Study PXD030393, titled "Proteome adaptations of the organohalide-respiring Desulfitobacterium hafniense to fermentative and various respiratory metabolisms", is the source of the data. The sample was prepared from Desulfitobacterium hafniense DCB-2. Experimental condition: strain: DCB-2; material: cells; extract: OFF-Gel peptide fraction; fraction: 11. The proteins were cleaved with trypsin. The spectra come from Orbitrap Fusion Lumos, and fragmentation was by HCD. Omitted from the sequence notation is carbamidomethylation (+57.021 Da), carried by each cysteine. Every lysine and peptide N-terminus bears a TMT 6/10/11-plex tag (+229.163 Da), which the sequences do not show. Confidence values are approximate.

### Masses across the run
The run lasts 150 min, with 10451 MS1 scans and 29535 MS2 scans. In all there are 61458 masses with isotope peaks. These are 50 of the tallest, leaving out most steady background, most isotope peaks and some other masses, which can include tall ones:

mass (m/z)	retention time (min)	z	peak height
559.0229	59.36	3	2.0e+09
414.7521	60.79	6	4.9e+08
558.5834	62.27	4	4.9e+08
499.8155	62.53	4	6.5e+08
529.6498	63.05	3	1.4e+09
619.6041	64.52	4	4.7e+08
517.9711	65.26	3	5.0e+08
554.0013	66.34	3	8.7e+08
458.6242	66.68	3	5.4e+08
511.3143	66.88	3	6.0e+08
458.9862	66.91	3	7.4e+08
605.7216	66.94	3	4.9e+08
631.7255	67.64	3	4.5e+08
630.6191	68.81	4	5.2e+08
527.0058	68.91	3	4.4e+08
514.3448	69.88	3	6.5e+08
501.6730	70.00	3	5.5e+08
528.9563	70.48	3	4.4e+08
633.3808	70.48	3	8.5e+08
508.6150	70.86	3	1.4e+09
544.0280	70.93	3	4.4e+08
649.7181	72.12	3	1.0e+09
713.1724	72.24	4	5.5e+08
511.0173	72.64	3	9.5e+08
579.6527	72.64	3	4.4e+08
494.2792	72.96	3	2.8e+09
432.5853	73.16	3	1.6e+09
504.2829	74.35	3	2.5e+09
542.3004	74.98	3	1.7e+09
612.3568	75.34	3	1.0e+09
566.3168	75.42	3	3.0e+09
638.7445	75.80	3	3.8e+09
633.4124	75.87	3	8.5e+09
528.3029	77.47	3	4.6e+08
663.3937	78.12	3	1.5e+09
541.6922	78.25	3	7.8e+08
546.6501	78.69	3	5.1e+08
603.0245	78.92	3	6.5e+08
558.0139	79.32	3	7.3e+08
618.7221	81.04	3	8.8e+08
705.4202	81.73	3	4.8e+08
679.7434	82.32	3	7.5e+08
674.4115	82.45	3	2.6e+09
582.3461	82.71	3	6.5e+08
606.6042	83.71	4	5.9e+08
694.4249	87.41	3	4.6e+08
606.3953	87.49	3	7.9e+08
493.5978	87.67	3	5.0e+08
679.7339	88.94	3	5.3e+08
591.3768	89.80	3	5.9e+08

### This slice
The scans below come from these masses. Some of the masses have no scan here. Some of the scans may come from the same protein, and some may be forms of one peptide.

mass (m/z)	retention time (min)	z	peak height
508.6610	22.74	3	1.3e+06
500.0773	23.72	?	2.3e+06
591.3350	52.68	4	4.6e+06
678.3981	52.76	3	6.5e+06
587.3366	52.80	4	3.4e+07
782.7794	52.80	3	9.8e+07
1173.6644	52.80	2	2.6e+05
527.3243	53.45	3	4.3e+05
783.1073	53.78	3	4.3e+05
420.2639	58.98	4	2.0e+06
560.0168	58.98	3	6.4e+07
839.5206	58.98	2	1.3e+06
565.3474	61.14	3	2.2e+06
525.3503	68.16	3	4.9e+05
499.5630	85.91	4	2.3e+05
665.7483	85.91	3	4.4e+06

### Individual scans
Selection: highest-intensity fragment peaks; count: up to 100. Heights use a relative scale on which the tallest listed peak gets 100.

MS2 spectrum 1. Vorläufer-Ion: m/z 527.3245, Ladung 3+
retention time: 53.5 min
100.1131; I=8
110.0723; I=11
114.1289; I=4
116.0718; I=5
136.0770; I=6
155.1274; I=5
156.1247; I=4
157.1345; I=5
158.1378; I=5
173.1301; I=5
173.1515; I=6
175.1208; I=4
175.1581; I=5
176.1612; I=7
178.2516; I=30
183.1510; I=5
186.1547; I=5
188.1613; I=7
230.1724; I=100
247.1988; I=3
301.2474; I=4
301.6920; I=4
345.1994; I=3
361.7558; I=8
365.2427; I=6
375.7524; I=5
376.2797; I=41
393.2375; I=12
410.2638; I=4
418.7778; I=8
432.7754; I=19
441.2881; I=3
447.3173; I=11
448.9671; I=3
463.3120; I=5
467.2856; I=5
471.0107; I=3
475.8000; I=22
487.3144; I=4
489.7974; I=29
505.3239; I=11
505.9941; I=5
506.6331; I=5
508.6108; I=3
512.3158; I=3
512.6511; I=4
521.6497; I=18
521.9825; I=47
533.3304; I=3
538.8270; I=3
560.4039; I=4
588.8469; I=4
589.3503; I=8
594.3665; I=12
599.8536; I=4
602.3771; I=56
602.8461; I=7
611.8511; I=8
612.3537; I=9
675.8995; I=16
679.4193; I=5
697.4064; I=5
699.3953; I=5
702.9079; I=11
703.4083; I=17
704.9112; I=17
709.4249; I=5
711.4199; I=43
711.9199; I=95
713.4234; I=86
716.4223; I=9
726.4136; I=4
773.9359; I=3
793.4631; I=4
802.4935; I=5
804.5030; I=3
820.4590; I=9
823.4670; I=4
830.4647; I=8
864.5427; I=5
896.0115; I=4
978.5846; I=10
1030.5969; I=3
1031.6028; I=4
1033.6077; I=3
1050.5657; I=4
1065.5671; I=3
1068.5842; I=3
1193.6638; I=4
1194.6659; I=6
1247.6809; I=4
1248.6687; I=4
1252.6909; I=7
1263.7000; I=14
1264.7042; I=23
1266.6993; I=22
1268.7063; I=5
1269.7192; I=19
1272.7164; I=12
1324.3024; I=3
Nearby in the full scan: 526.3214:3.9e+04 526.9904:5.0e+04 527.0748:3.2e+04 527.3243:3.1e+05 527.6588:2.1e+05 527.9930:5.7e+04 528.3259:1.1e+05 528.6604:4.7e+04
Interpreted peaks:
376.2797,y1 +K
505.3239,y2 +E
602.3771,y3 +P
301.6920,y3^2
716.4223,y4 +N
830.4647,y5 +N
594.3665,y6^2 +K
393.2375,b1 +Y
375.7524,b2^2 +K
864.5427,b3 +N
432.7754,b3^2
978.5846,b4 +N
489.7974,b4^2
602.8461,b6^2 +PE
487.3144,y2-18
699.3953,y4-17
365.2427,a1
521.6497,p-17^3
136.0770,imm Y
230.1724,whole tag
Interpretation: YKNNPEK
Confidence: almost certain, 99%

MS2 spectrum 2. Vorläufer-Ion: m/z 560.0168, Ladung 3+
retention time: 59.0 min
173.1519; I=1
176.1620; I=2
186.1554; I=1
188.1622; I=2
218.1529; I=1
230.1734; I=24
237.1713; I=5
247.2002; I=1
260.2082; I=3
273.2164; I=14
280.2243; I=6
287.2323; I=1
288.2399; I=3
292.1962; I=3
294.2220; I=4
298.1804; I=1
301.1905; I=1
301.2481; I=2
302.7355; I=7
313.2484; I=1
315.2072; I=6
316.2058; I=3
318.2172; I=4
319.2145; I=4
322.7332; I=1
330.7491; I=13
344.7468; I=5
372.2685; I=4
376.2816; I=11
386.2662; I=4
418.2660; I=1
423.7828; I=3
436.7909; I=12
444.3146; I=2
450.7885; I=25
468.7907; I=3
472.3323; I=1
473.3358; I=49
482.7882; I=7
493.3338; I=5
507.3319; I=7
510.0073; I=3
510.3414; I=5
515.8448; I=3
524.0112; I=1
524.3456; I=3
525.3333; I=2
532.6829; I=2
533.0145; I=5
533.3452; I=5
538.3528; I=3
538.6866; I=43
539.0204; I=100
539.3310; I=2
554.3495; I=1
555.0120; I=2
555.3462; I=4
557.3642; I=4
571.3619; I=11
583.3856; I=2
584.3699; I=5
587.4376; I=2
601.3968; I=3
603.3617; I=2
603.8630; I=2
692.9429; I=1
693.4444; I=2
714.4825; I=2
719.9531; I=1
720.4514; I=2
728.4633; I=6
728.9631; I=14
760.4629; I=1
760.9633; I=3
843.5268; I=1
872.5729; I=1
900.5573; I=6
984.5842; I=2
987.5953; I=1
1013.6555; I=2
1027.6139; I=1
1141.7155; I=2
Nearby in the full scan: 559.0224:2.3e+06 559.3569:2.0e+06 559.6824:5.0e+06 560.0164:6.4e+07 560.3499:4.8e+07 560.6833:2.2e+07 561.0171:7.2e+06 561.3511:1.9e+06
Interpreted peaks:
376.2816,y1 +K
473.3358,y2 +P
237.1713,y2^2
601.3968,y3 +Q
714.4825,y4 +I
843.5268,y5 +E
587.4376,b1 +K
294.2220,b1^2
344.7468,b2^2 +T
418.2660,b3^2 +M(ox)
482.7882,b4^2 +E
539.3310,b5^2 +I
603.3617,b6^2 +Q
583.3856,y3-18
584.3699,y3-17
1027.6139,y7-64
1013.6555,b5-64
1141.7155,b6-64
538.6866,p-64^3
554.3495,p-17^3
230.1734,whole tag
603.8630,b6^2 13C
Interpretation: KTM(ox)EIQPK
Confidence: almost certain, 99%

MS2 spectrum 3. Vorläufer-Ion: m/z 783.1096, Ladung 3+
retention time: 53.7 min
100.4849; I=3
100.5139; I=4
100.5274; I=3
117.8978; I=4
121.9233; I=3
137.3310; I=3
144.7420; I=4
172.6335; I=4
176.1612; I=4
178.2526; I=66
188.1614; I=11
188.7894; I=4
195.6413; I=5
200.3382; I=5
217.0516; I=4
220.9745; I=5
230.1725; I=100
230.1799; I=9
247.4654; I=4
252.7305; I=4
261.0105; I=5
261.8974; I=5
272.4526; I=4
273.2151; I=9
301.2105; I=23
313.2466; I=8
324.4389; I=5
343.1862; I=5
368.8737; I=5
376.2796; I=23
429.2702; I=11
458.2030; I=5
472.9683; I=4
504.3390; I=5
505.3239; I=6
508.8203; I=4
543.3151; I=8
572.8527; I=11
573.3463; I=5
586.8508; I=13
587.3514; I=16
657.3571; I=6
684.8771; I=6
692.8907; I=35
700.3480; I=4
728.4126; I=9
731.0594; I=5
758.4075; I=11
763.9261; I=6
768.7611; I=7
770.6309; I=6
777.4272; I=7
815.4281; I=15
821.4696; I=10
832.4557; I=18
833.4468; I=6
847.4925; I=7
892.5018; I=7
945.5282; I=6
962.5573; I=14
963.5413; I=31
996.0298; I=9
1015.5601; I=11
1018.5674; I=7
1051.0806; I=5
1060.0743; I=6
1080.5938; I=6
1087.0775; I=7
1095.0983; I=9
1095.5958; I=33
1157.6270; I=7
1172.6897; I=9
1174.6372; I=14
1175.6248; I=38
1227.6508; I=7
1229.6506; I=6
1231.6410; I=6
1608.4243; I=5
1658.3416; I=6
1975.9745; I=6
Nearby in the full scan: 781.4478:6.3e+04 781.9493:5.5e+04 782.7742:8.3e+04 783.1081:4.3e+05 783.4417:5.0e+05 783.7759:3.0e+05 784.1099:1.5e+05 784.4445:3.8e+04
Interpreted peaks:
376.2796,y1 +K
505.3239,y2 +Q(deam)
821.4696,y5 +QST
892.5018,y6 +A
963.5413,y7 +A
1175.6248,y9 +PD
301.2105,b1 +A
429.2702,b2 +Q
543.3151,b3 +N
657.3571,b4 +N
758.4075,b5 +T
815.4281,b6 +G
1172.6897,b7 +K
586.8508,b7^2
692.8907,b9^2 +PD
728.4126,b10^2 +A
763.9261,b11^2 +A
945.5282,y7-18
273.2151,a1
777.4272,p-17^3
458.2030,internal QNNT
230.1725,whole tag
587.3514,b7^2 13C
Interpretation: AQNNTGKPDAAQSTQ(deam)K
Confidence: about even, 60%
Other candidates: AQNNTGKPDAAQ(deam)STQK [about even, 40%]

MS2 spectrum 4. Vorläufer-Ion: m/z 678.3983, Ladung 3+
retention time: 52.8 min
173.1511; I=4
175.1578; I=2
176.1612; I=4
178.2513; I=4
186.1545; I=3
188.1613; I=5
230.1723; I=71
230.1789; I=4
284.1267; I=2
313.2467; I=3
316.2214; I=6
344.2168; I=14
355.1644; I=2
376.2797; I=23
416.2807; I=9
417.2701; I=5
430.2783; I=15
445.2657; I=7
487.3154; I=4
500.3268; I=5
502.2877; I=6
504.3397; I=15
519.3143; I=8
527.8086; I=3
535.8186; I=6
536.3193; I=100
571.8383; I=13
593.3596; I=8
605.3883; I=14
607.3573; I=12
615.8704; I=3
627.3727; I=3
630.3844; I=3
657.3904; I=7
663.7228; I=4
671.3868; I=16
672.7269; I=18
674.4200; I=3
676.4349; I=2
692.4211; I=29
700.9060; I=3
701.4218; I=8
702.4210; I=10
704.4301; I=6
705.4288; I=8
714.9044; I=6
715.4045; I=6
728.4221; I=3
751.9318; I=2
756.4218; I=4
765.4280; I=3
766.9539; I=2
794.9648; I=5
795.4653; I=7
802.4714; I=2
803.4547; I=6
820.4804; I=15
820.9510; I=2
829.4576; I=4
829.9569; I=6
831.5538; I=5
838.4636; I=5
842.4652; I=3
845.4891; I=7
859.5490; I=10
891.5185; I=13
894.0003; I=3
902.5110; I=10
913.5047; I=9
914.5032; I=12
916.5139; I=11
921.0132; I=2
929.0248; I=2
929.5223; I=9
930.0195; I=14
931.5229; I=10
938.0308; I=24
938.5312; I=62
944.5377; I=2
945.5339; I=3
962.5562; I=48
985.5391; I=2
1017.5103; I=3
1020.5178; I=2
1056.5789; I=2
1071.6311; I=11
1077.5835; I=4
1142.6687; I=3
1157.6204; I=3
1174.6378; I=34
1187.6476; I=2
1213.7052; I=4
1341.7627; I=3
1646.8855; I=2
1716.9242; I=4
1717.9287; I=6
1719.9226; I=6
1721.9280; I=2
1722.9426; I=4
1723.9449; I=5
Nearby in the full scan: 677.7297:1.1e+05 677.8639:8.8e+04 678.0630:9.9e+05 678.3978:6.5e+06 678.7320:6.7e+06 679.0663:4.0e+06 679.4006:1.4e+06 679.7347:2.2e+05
Interpreted peaks:
376.2797,y1 +K
504.3397,y2 +Q
605.3883,y3 +T
692.4211,y4 +S
820.4804,y5 +Q
891.5185,y6 +A
962.5562,y7 +A
1077.5835,y8 +D
1174.6378,y9 +P
794.9648,y11^2 +GK
845.4891,y12^2 +T
344.2168,b1 +N
445.2657,b2 +T
502.2877,b3 +G
859.5490,b4 +K
430.2783,b4^2
1071.6311,b6 +PD
536.3193,b6^2
1142.6687,b7 +A
571.8383,b7^2
1213.7052,b8 +A
607.3573,b8^2
1341.7627,b9 +Q
671.3868,b9^2
714.9044,b10^2 +S
765.4280,b11^2 +T
829.4576,b12^2 +Q
487.3154,y2-17
802.4714,y5-18
803.4547,y5-17
944.5377,y7-18
945.5339,y7-17
1157.6204,y9-17
527.8086,b6-17^2
756.4218,b11-18^2
820.9510,b12-17^2
316.2214,a1
417.2701,a2
831.5538,a4
672.7269,p-17^3
284.1267,internal PDA
355.1644,internal PDAA
627.3727,internal GKPD
230.1723,whole tag
715.4045,b10^2 13C
795.4653,y11^2 13C
829.9569,b12^2 13C
Interpretation: NTGKPDAAQSTQK
Confidence: almost certain, 99%

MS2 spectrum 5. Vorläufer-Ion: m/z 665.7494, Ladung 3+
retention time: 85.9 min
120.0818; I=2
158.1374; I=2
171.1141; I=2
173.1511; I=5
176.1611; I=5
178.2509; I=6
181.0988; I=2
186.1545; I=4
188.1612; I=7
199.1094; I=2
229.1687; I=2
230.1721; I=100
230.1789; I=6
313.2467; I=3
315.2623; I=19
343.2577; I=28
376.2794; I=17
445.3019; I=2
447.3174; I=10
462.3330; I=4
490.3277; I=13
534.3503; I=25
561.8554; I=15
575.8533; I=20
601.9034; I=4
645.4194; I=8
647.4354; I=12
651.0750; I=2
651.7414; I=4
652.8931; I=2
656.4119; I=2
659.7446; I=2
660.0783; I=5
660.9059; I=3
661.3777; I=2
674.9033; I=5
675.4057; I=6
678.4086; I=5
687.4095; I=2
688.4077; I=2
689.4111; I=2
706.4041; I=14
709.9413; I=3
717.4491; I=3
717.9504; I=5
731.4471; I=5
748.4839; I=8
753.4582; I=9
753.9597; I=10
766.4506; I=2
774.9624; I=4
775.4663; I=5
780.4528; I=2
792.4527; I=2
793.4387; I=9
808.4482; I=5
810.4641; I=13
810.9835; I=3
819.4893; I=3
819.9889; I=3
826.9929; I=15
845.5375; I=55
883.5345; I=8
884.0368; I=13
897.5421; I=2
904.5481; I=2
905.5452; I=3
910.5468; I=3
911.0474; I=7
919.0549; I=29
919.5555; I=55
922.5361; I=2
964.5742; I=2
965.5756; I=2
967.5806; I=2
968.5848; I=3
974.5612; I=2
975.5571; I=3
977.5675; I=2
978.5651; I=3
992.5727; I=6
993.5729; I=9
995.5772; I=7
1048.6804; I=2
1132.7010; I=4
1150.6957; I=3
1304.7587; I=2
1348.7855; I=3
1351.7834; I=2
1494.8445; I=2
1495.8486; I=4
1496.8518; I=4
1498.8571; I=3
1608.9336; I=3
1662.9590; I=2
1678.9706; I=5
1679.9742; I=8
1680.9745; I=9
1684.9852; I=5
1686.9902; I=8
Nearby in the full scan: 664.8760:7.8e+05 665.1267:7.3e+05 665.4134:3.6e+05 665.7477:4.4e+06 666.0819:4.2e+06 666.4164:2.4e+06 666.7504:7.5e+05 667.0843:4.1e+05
Interpreted peaks:
376.2794,y1 +K
447.3174,y2 +A
534.3503,y3 +S
647.4354,y4 +L
748.4839,y5 +T
845.5375,y6 +P
601.9034,y7^2 +K
645.4194,y8^2 +S
709.9413,y9^2 +E
753.4582,y10^2 +S
826.9929,y11^2 +F
343.2577,b1 +L
490.3277,b2 +F
706.4041,b4 +SE
793.4387,b5 +S
1150.6957,b6 +K
575.8533,b6^2
674.9033,b8^2 +PT
731.4471,b9^2 +L
774.9624,b10^2 +S
766.4506,b10-17^2
315.2623,a1
462.3330,a2
678.4086,a4
659.7446,p-18^3
660.0783,p-17^3
171.1141,internal PT-28
181.0988,internal PT-18
199.1094,internal PT
445.3019,internal SK
661.3777,internal SESK
120.0818,imm F
230.1721,whole tag
675.4057,b8^2 13C
753.9597,y10^2 13C
775.4663,b10^2 13C
Interpretation: LFSESKPTLSAK
Confidence: almost certain, 99%

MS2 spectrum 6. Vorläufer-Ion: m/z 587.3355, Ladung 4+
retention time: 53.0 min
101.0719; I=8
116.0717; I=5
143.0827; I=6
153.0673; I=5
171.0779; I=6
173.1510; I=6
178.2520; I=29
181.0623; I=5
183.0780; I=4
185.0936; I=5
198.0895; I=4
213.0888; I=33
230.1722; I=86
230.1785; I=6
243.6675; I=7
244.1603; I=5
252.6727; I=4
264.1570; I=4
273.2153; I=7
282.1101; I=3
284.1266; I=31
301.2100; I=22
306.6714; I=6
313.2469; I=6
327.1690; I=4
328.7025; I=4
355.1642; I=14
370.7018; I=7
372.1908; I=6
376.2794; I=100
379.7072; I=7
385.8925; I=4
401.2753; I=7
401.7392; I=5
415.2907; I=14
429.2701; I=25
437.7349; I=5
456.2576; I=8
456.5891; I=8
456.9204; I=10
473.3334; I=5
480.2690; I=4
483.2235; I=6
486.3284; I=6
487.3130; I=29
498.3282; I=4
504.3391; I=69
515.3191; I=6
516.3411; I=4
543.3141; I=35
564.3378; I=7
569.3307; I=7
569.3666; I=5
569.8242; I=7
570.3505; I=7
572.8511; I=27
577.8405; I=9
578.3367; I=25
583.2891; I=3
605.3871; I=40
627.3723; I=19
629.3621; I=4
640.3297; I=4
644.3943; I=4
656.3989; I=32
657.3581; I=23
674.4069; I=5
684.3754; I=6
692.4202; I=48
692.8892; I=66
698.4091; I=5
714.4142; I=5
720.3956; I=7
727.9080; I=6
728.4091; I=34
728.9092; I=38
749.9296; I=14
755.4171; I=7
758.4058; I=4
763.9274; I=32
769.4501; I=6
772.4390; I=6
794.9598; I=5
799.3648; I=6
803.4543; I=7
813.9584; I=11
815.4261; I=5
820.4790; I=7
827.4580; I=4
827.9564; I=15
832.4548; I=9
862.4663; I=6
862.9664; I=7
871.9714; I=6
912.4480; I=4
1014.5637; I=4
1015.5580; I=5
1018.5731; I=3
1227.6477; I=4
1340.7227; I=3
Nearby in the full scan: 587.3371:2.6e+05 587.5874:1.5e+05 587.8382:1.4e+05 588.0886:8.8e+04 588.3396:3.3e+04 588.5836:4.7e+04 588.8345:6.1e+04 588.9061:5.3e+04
Against scan 4, this peptide measures about 313.14 Da heavier. The peaks in common include that scan's y1, y2, y3, y4, y5 and y11^2. Moved by the same mass, divided by the ion's charge: scan 4's b1 to 657.3581 (b4 here), b2 to 758.4058 (b5 here), b3 to 815.4261 (b6 here), b6^2 to 692.8892 (b9^2 here), b7^2 to 728.4091 (b10^2 here).
Interpreted peaks:
376.2794,y1 +K
504.3391,y2 +Q
252.6727,y2^2
605.3871,y3 +T
692.4202,y4 +S
820.4790,y5 +Q
794.9598,y11^2
480.2690,y14^4 +NNT
301.2100,b1 +A
429.2701,b2 +Q
543.3141,b3 +N
657.3581,b4 +N
758.4058,b5 +T
815.4261,b6 +G
692.8892,b9^2 +KPD
728.4091,b10^2 +A
763.9274,b11^2 +A
827.9564,b12^2 +Q
486.3284,y2-18
487.3130,y2-17
244.1603,y2-17^2
674.4069,y4-18
803.4543,y5-17
401.7392,y5-18^2
1014.5637,y15-18^2
640.3297,b4-17
577.8405,b7-18^2
578.3367,b7-17^2
684.3754,b9-17^2
755.4171,b11-17^2
862.4663,b13-18^2
862.9664,b13-17^2
273.2153,a1
401.2753,a2
515.3191,a3
629.3621,a4
143.0827,internal AA
185.0936,internal PD-28
213.0888,internal PD
284.1266,internal PDA
355.1642,internal PDAA
415.2907,internal GK
483.2235,internal PDAAQ
498.3282,internal TGK-18
516.3411,internal TGK
570.3505,internal KPD
627.3723,internal GKPD
101.0719,imm Q
230.1722,whole tag
728.9092,b10^2 13C
Interpretation: AQNNTGKPDAAQSTQK
Confidence: almost certain, 99%

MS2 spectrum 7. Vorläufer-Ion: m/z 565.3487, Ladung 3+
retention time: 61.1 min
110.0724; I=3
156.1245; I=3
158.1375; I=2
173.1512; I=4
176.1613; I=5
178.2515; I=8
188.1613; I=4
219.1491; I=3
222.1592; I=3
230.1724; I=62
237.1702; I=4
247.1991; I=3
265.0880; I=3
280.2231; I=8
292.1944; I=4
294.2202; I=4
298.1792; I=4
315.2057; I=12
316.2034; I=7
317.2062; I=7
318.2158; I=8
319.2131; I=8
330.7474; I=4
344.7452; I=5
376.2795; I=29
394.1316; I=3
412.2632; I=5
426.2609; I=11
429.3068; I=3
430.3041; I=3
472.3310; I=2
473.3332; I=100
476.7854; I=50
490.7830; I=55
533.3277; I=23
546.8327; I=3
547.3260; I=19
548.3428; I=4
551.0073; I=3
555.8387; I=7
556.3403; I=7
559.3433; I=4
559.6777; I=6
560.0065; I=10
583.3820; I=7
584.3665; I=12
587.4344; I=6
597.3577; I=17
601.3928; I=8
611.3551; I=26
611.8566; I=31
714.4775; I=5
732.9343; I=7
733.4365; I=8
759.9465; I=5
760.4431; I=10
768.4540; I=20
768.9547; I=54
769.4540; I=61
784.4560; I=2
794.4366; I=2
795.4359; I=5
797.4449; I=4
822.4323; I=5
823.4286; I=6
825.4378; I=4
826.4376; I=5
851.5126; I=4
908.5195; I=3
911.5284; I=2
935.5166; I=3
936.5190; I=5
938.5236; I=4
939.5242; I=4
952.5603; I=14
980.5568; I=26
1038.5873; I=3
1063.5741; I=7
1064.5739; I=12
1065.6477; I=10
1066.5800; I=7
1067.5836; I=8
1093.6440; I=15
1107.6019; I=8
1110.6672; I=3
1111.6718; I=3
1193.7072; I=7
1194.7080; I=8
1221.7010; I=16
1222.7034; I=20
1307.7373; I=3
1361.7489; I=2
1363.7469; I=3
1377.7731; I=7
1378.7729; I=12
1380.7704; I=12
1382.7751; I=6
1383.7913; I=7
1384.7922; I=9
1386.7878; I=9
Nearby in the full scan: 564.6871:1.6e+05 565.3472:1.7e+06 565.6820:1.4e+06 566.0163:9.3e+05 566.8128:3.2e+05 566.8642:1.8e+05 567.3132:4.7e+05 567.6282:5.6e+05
Compared with scan 2, this peptide measures about 16.00 Da heavier. Recurring here: scan 2's b1, b1^2, b2^2, y1, y2, y2^2, y3 and y4. Moved by the same mass, divided by the ion's charge: that scan's b3^2 to 426.2609, b4^2 to 490.7830, b5^2 to 547.3260, b6^2 to 611.3551.
Interpreted peaks:
376.2795,y1 +K
473.3332,y2 +P
237.1702,y2^2
601.3928,y3 +Q
714.4775,y4 +I
1107.6019,y7 +TM(diox)E
587.4344,b1 +K
294.2202,b1^2
344.7452,b2^2 +T
851.5126,b3 +M(diox)
426.2609,b3^2
980.5568,b4 +E
490.7830,b4^2
1093.6440,b5 +I
547.3260,b5^2
1221.7010,b6 +Q
611.3551,b6^2
583.3820,y3-18
584.3665,y3-17
952.5603,a4
1065.6477,a5
1193.7072,a6
559.3433,p-18^3
559.6777,p-17^3
394.1316,internal TM(diox)E
230.1724,whole tag
611.8566,b6^2 13C
1194.7080,a6 13C
1222.7034,b6 13C
Interpretation: KTM(diox)EIQPK
Confidence: highly likely, 90%

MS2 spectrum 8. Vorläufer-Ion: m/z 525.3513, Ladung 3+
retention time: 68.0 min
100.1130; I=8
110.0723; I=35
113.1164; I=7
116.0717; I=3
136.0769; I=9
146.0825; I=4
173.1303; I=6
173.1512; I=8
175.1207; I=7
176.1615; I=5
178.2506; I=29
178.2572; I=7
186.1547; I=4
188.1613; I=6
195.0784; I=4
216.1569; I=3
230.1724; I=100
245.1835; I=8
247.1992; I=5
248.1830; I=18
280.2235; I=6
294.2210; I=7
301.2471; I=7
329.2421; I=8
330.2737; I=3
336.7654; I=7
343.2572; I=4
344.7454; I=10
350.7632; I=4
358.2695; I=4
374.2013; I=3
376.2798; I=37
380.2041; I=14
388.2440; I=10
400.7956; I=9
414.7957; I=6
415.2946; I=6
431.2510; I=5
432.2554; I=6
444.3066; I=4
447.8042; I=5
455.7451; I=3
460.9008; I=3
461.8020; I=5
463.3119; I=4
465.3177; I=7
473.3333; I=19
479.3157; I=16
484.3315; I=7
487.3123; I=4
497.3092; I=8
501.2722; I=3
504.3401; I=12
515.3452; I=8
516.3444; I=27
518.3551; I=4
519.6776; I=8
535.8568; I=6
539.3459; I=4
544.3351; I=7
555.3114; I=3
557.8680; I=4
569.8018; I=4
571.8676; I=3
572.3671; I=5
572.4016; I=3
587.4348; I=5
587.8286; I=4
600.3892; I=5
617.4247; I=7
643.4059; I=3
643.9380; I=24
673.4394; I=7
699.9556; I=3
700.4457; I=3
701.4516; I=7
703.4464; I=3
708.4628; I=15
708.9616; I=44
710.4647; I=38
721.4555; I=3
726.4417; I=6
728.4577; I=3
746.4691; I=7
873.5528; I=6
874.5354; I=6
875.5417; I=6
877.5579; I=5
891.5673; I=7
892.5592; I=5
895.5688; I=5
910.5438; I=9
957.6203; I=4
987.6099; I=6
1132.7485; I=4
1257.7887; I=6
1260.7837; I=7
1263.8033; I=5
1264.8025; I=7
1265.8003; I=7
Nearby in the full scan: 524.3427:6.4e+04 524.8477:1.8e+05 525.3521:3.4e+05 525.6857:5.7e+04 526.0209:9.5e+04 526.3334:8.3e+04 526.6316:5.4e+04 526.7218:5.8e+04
Interpreted peaks:
376.2798,y1 +K
504.3401,y2 +Q
617.4247,y3 +I
746.4691,y4 +E
874.5354,y5 +Q
987.6099,y6 +L
587.4348,b1 +K
294.2210,b1^2
350.7632,b2^2 +L
414.7957,b3^2 +Q
957.6203,b4 +E
479.3157,b4^2
535.8568,b5^2 +I
358.2695,y1-18
487.3123,y2-17
728.4577,y4-18
519.6776,p-17^3
230.1724,whole tag
875.5417,y5 13C
Interpretation: KLQEIQK
Confidence: almost certain, 99%

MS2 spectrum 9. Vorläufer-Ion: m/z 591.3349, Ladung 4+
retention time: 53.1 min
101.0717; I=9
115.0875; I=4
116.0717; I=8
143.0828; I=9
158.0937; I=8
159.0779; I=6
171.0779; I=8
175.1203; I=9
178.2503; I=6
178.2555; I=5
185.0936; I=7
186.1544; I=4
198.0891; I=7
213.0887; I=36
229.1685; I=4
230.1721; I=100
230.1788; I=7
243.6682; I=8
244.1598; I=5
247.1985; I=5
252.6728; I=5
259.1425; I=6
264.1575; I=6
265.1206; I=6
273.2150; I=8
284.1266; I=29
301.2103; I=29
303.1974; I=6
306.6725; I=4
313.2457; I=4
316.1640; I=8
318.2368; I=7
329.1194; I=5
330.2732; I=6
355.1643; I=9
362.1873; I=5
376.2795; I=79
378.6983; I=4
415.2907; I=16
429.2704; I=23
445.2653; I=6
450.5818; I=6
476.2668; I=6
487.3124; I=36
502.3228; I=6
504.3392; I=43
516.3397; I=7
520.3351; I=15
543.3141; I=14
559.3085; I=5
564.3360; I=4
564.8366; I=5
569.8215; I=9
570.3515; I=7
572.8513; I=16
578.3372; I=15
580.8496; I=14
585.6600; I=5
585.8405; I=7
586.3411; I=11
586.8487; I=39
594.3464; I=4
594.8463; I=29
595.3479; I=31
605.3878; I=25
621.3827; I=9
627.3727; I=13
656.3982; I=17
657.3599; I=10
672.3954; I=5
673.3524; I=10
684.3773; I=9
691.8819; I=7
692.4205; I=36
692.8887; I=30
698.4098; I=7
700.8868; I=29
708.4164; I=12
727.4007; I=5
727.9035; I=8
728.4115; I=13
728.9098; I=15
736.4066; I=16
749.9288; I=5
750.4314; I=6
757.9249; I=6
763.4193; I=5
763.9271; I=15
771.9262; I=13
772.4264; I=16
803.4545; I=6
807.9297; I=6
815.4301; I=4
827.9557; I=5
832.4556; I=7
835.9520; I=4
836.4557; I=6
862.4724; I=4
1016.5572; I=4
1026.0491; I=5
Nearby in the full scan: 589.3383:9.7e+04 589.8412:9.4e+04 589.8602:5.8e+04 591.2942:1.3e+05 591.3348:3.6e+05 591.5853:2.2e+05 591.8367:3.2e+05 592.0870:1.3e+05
Relative to scan 6, this peptide measures about 16.00 Da heavier. Recurring here: that scan's b3, b4, b6, y1, y2, y2^2, y3 and y4. Shifted by that mass, divided by the ion's charge: that scan's b9^2 to 700.8868, b10^2 to 736.4066, b11^2 to 771.9262, b12^2 to 835.9520.
Interpreted peaks:
376.2795,y1 +K
504.3392,y2 +Q
252.6728,y2^2
605.3878,y3 +T
303.1974,y3^2
692.4205,y4 +S
301.2103,b1 +A
429.2704,b2 +Q
543.3141,b3 +N
657.3599,b4 +N
815.4301,b6 +TG
586.8487,b7^2 +K
700.8868,b9^2 +P(ox)D
736.4066,b10^2 +A
771.9262,b11^2 +A
835.9520,b12^2 +Q
487.3124,y2-17
244.1598,y2-17^2
803.4545,y5-17
578.3372,b7-17^2
691.8819,b9-18^2
727.4007,b10-18^2
273.2150,a1
516.3397,internal TGK
586.3411,internal KP(ox)D
101.0717,imm Q
230.1721,whole tag
727.9035,b10-18^2 13C
728.4115,b10-18^2 13C2
728.9098,b10-18^2 13C3
772.4264,b11^2 13C
836.4557,b12^2 13C
Interpretation: AQNNTGKP(ox)DAAQSTQK
Confidence: more likely than not, 70%

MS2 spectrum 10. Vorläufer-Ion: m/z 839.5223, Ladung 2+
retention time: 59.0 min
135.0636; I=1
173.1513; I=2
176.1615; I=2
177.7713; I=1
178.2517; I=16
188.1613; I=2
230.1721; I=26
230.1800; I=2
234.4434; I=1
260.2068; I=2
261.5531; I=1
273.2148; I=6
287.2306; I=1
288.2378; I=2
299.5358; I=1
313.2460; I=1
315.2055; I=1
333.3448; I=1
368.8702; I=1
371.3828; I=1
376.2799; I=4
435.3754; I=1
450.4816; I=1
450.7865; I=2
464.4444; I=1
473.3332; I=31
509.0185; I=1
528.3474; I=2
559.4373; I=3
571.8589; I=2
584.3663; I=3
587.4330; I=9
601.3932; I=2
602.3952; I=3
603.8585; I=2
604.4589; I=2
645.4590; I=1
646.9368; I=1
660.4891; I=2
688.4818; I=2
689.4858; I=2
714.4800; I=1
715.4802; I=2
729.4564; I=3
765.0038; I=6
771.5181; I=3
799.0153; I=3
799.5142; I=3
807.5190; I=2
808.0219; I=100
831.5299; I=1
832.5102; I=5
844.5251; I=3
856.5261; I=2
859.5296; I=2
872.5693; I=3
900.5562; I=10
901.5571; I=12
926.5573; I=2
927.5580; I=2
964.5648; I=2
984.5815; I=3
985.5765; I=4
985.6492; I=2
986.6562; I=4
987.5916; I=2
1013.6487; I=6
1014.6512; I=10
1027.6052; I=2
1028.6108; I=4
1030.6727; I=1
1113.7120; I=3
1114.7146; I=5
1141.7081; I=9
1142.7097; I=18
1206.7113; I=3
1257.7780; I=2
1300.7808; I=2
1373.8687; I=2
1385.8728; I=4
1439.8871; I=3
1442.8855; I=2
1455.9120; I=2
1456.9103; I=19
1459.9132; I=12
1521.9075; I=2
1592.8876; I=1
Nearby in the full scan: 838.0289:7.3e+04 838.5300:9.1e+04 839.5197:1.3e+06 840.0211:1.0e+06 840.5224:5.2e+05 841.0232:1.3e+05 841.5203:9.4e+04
Same neutral mass as scan 2, in a different charge state and at about the same time. Shared peaks include that scan's b1, y1, y2, y3 and y4.
Interpreted peaks:
376.2799,y1 +K
473.3332,y2 +P
601.3932,y3 +Q
714.4800,y4 +I
587.4330,b1 +K
688.4818,b2 +T
964.5648,b4 +M(ox)E
584.3663,y3-17
926.5573,y6-64
1027.6052,y7-64
771.5181,b3-64
1013.6487,b5-64
1141.7081,b6-64
559.4373,a1
660.4891,a2
807.5190,a3
230.1721,whole tag
Interpretation: KTM(ox)EIQPK
Confidence: highly likely, 90%

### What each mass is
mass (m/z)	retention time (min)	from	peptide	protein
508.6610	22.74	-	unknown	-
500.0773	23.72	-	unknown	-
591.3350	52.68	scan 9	AQNNTGKP(ox)DAAQSTQK (uncertain)	60 kDa inner membrane insertion protein (B8G0L5), if the peptide is right
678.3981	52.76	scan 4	NTGKPDAAQSTQK	60 kDa inner membrane insertion protein (B8G0L5)
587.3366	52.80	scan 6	AQNNTGKPDAAQSTQK	60 kDa inner membrane insertion protein (B8G0L5)
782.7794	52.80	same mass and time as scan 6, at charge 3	AQNNTGKPDAAQSTQK	60 kDa inner membrane insertion protein (B8G0L5)
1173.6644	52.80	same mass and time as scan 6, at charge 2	AQNNTGKPDAAQSTQK	60 kDa inner membrane insertion protein (B8G0L5)
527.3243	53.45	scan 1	YKNNPEK	60 kDa inner membrane insertion protein (B8G0L5)
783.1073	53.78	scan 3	AQNNTGKPDAAQSTQ(deam)K (site uncertain)	60 kDa inner membrane insertion protein (B8G0L5)
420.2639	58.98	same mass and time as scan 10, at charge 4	KTM(ox)EIQPK	60 kDa inner membrane insertion protein (B8G0L5)
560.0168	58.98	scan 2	KTM(ox)EIQPK	60 kDa inner membrane insertion protein (B8G0L5)
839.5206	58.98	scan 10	KTM(ox)EIQPK	60 kDa inner membrane insertion protein (B8G0L5)
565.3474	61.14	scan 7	KTM(diox)EIQPK	60 kDa inner membrane insertion protein (B8G0L5)
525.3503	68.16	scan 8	KLQEIQK	60 kDa inner membrane insertion protein (B8G0L5)
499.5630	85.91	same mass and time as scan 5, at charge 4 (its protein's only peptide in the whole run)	LFSESKPTLSAK	Formamidopyrimidine-DNA glycosylase (B8FW39) (rests on one peptide)
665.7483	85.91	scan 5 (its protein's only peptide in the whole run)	LFSESKPTLSAK	Formamidopyrimidine-DNA glycosylase (B8FW39) (rests on one peptide)

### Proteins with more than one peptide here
- Scans 1, 2, 3, 4, 6, 7, 8 and 10: 5 peptides of 60 kDa inner membrane insertion protein (Dhaf_4959, B8G0L5). These scans cover residues 55-68, 70-76 and 165-180 of its 231 residues. Scan 9 may belong here too.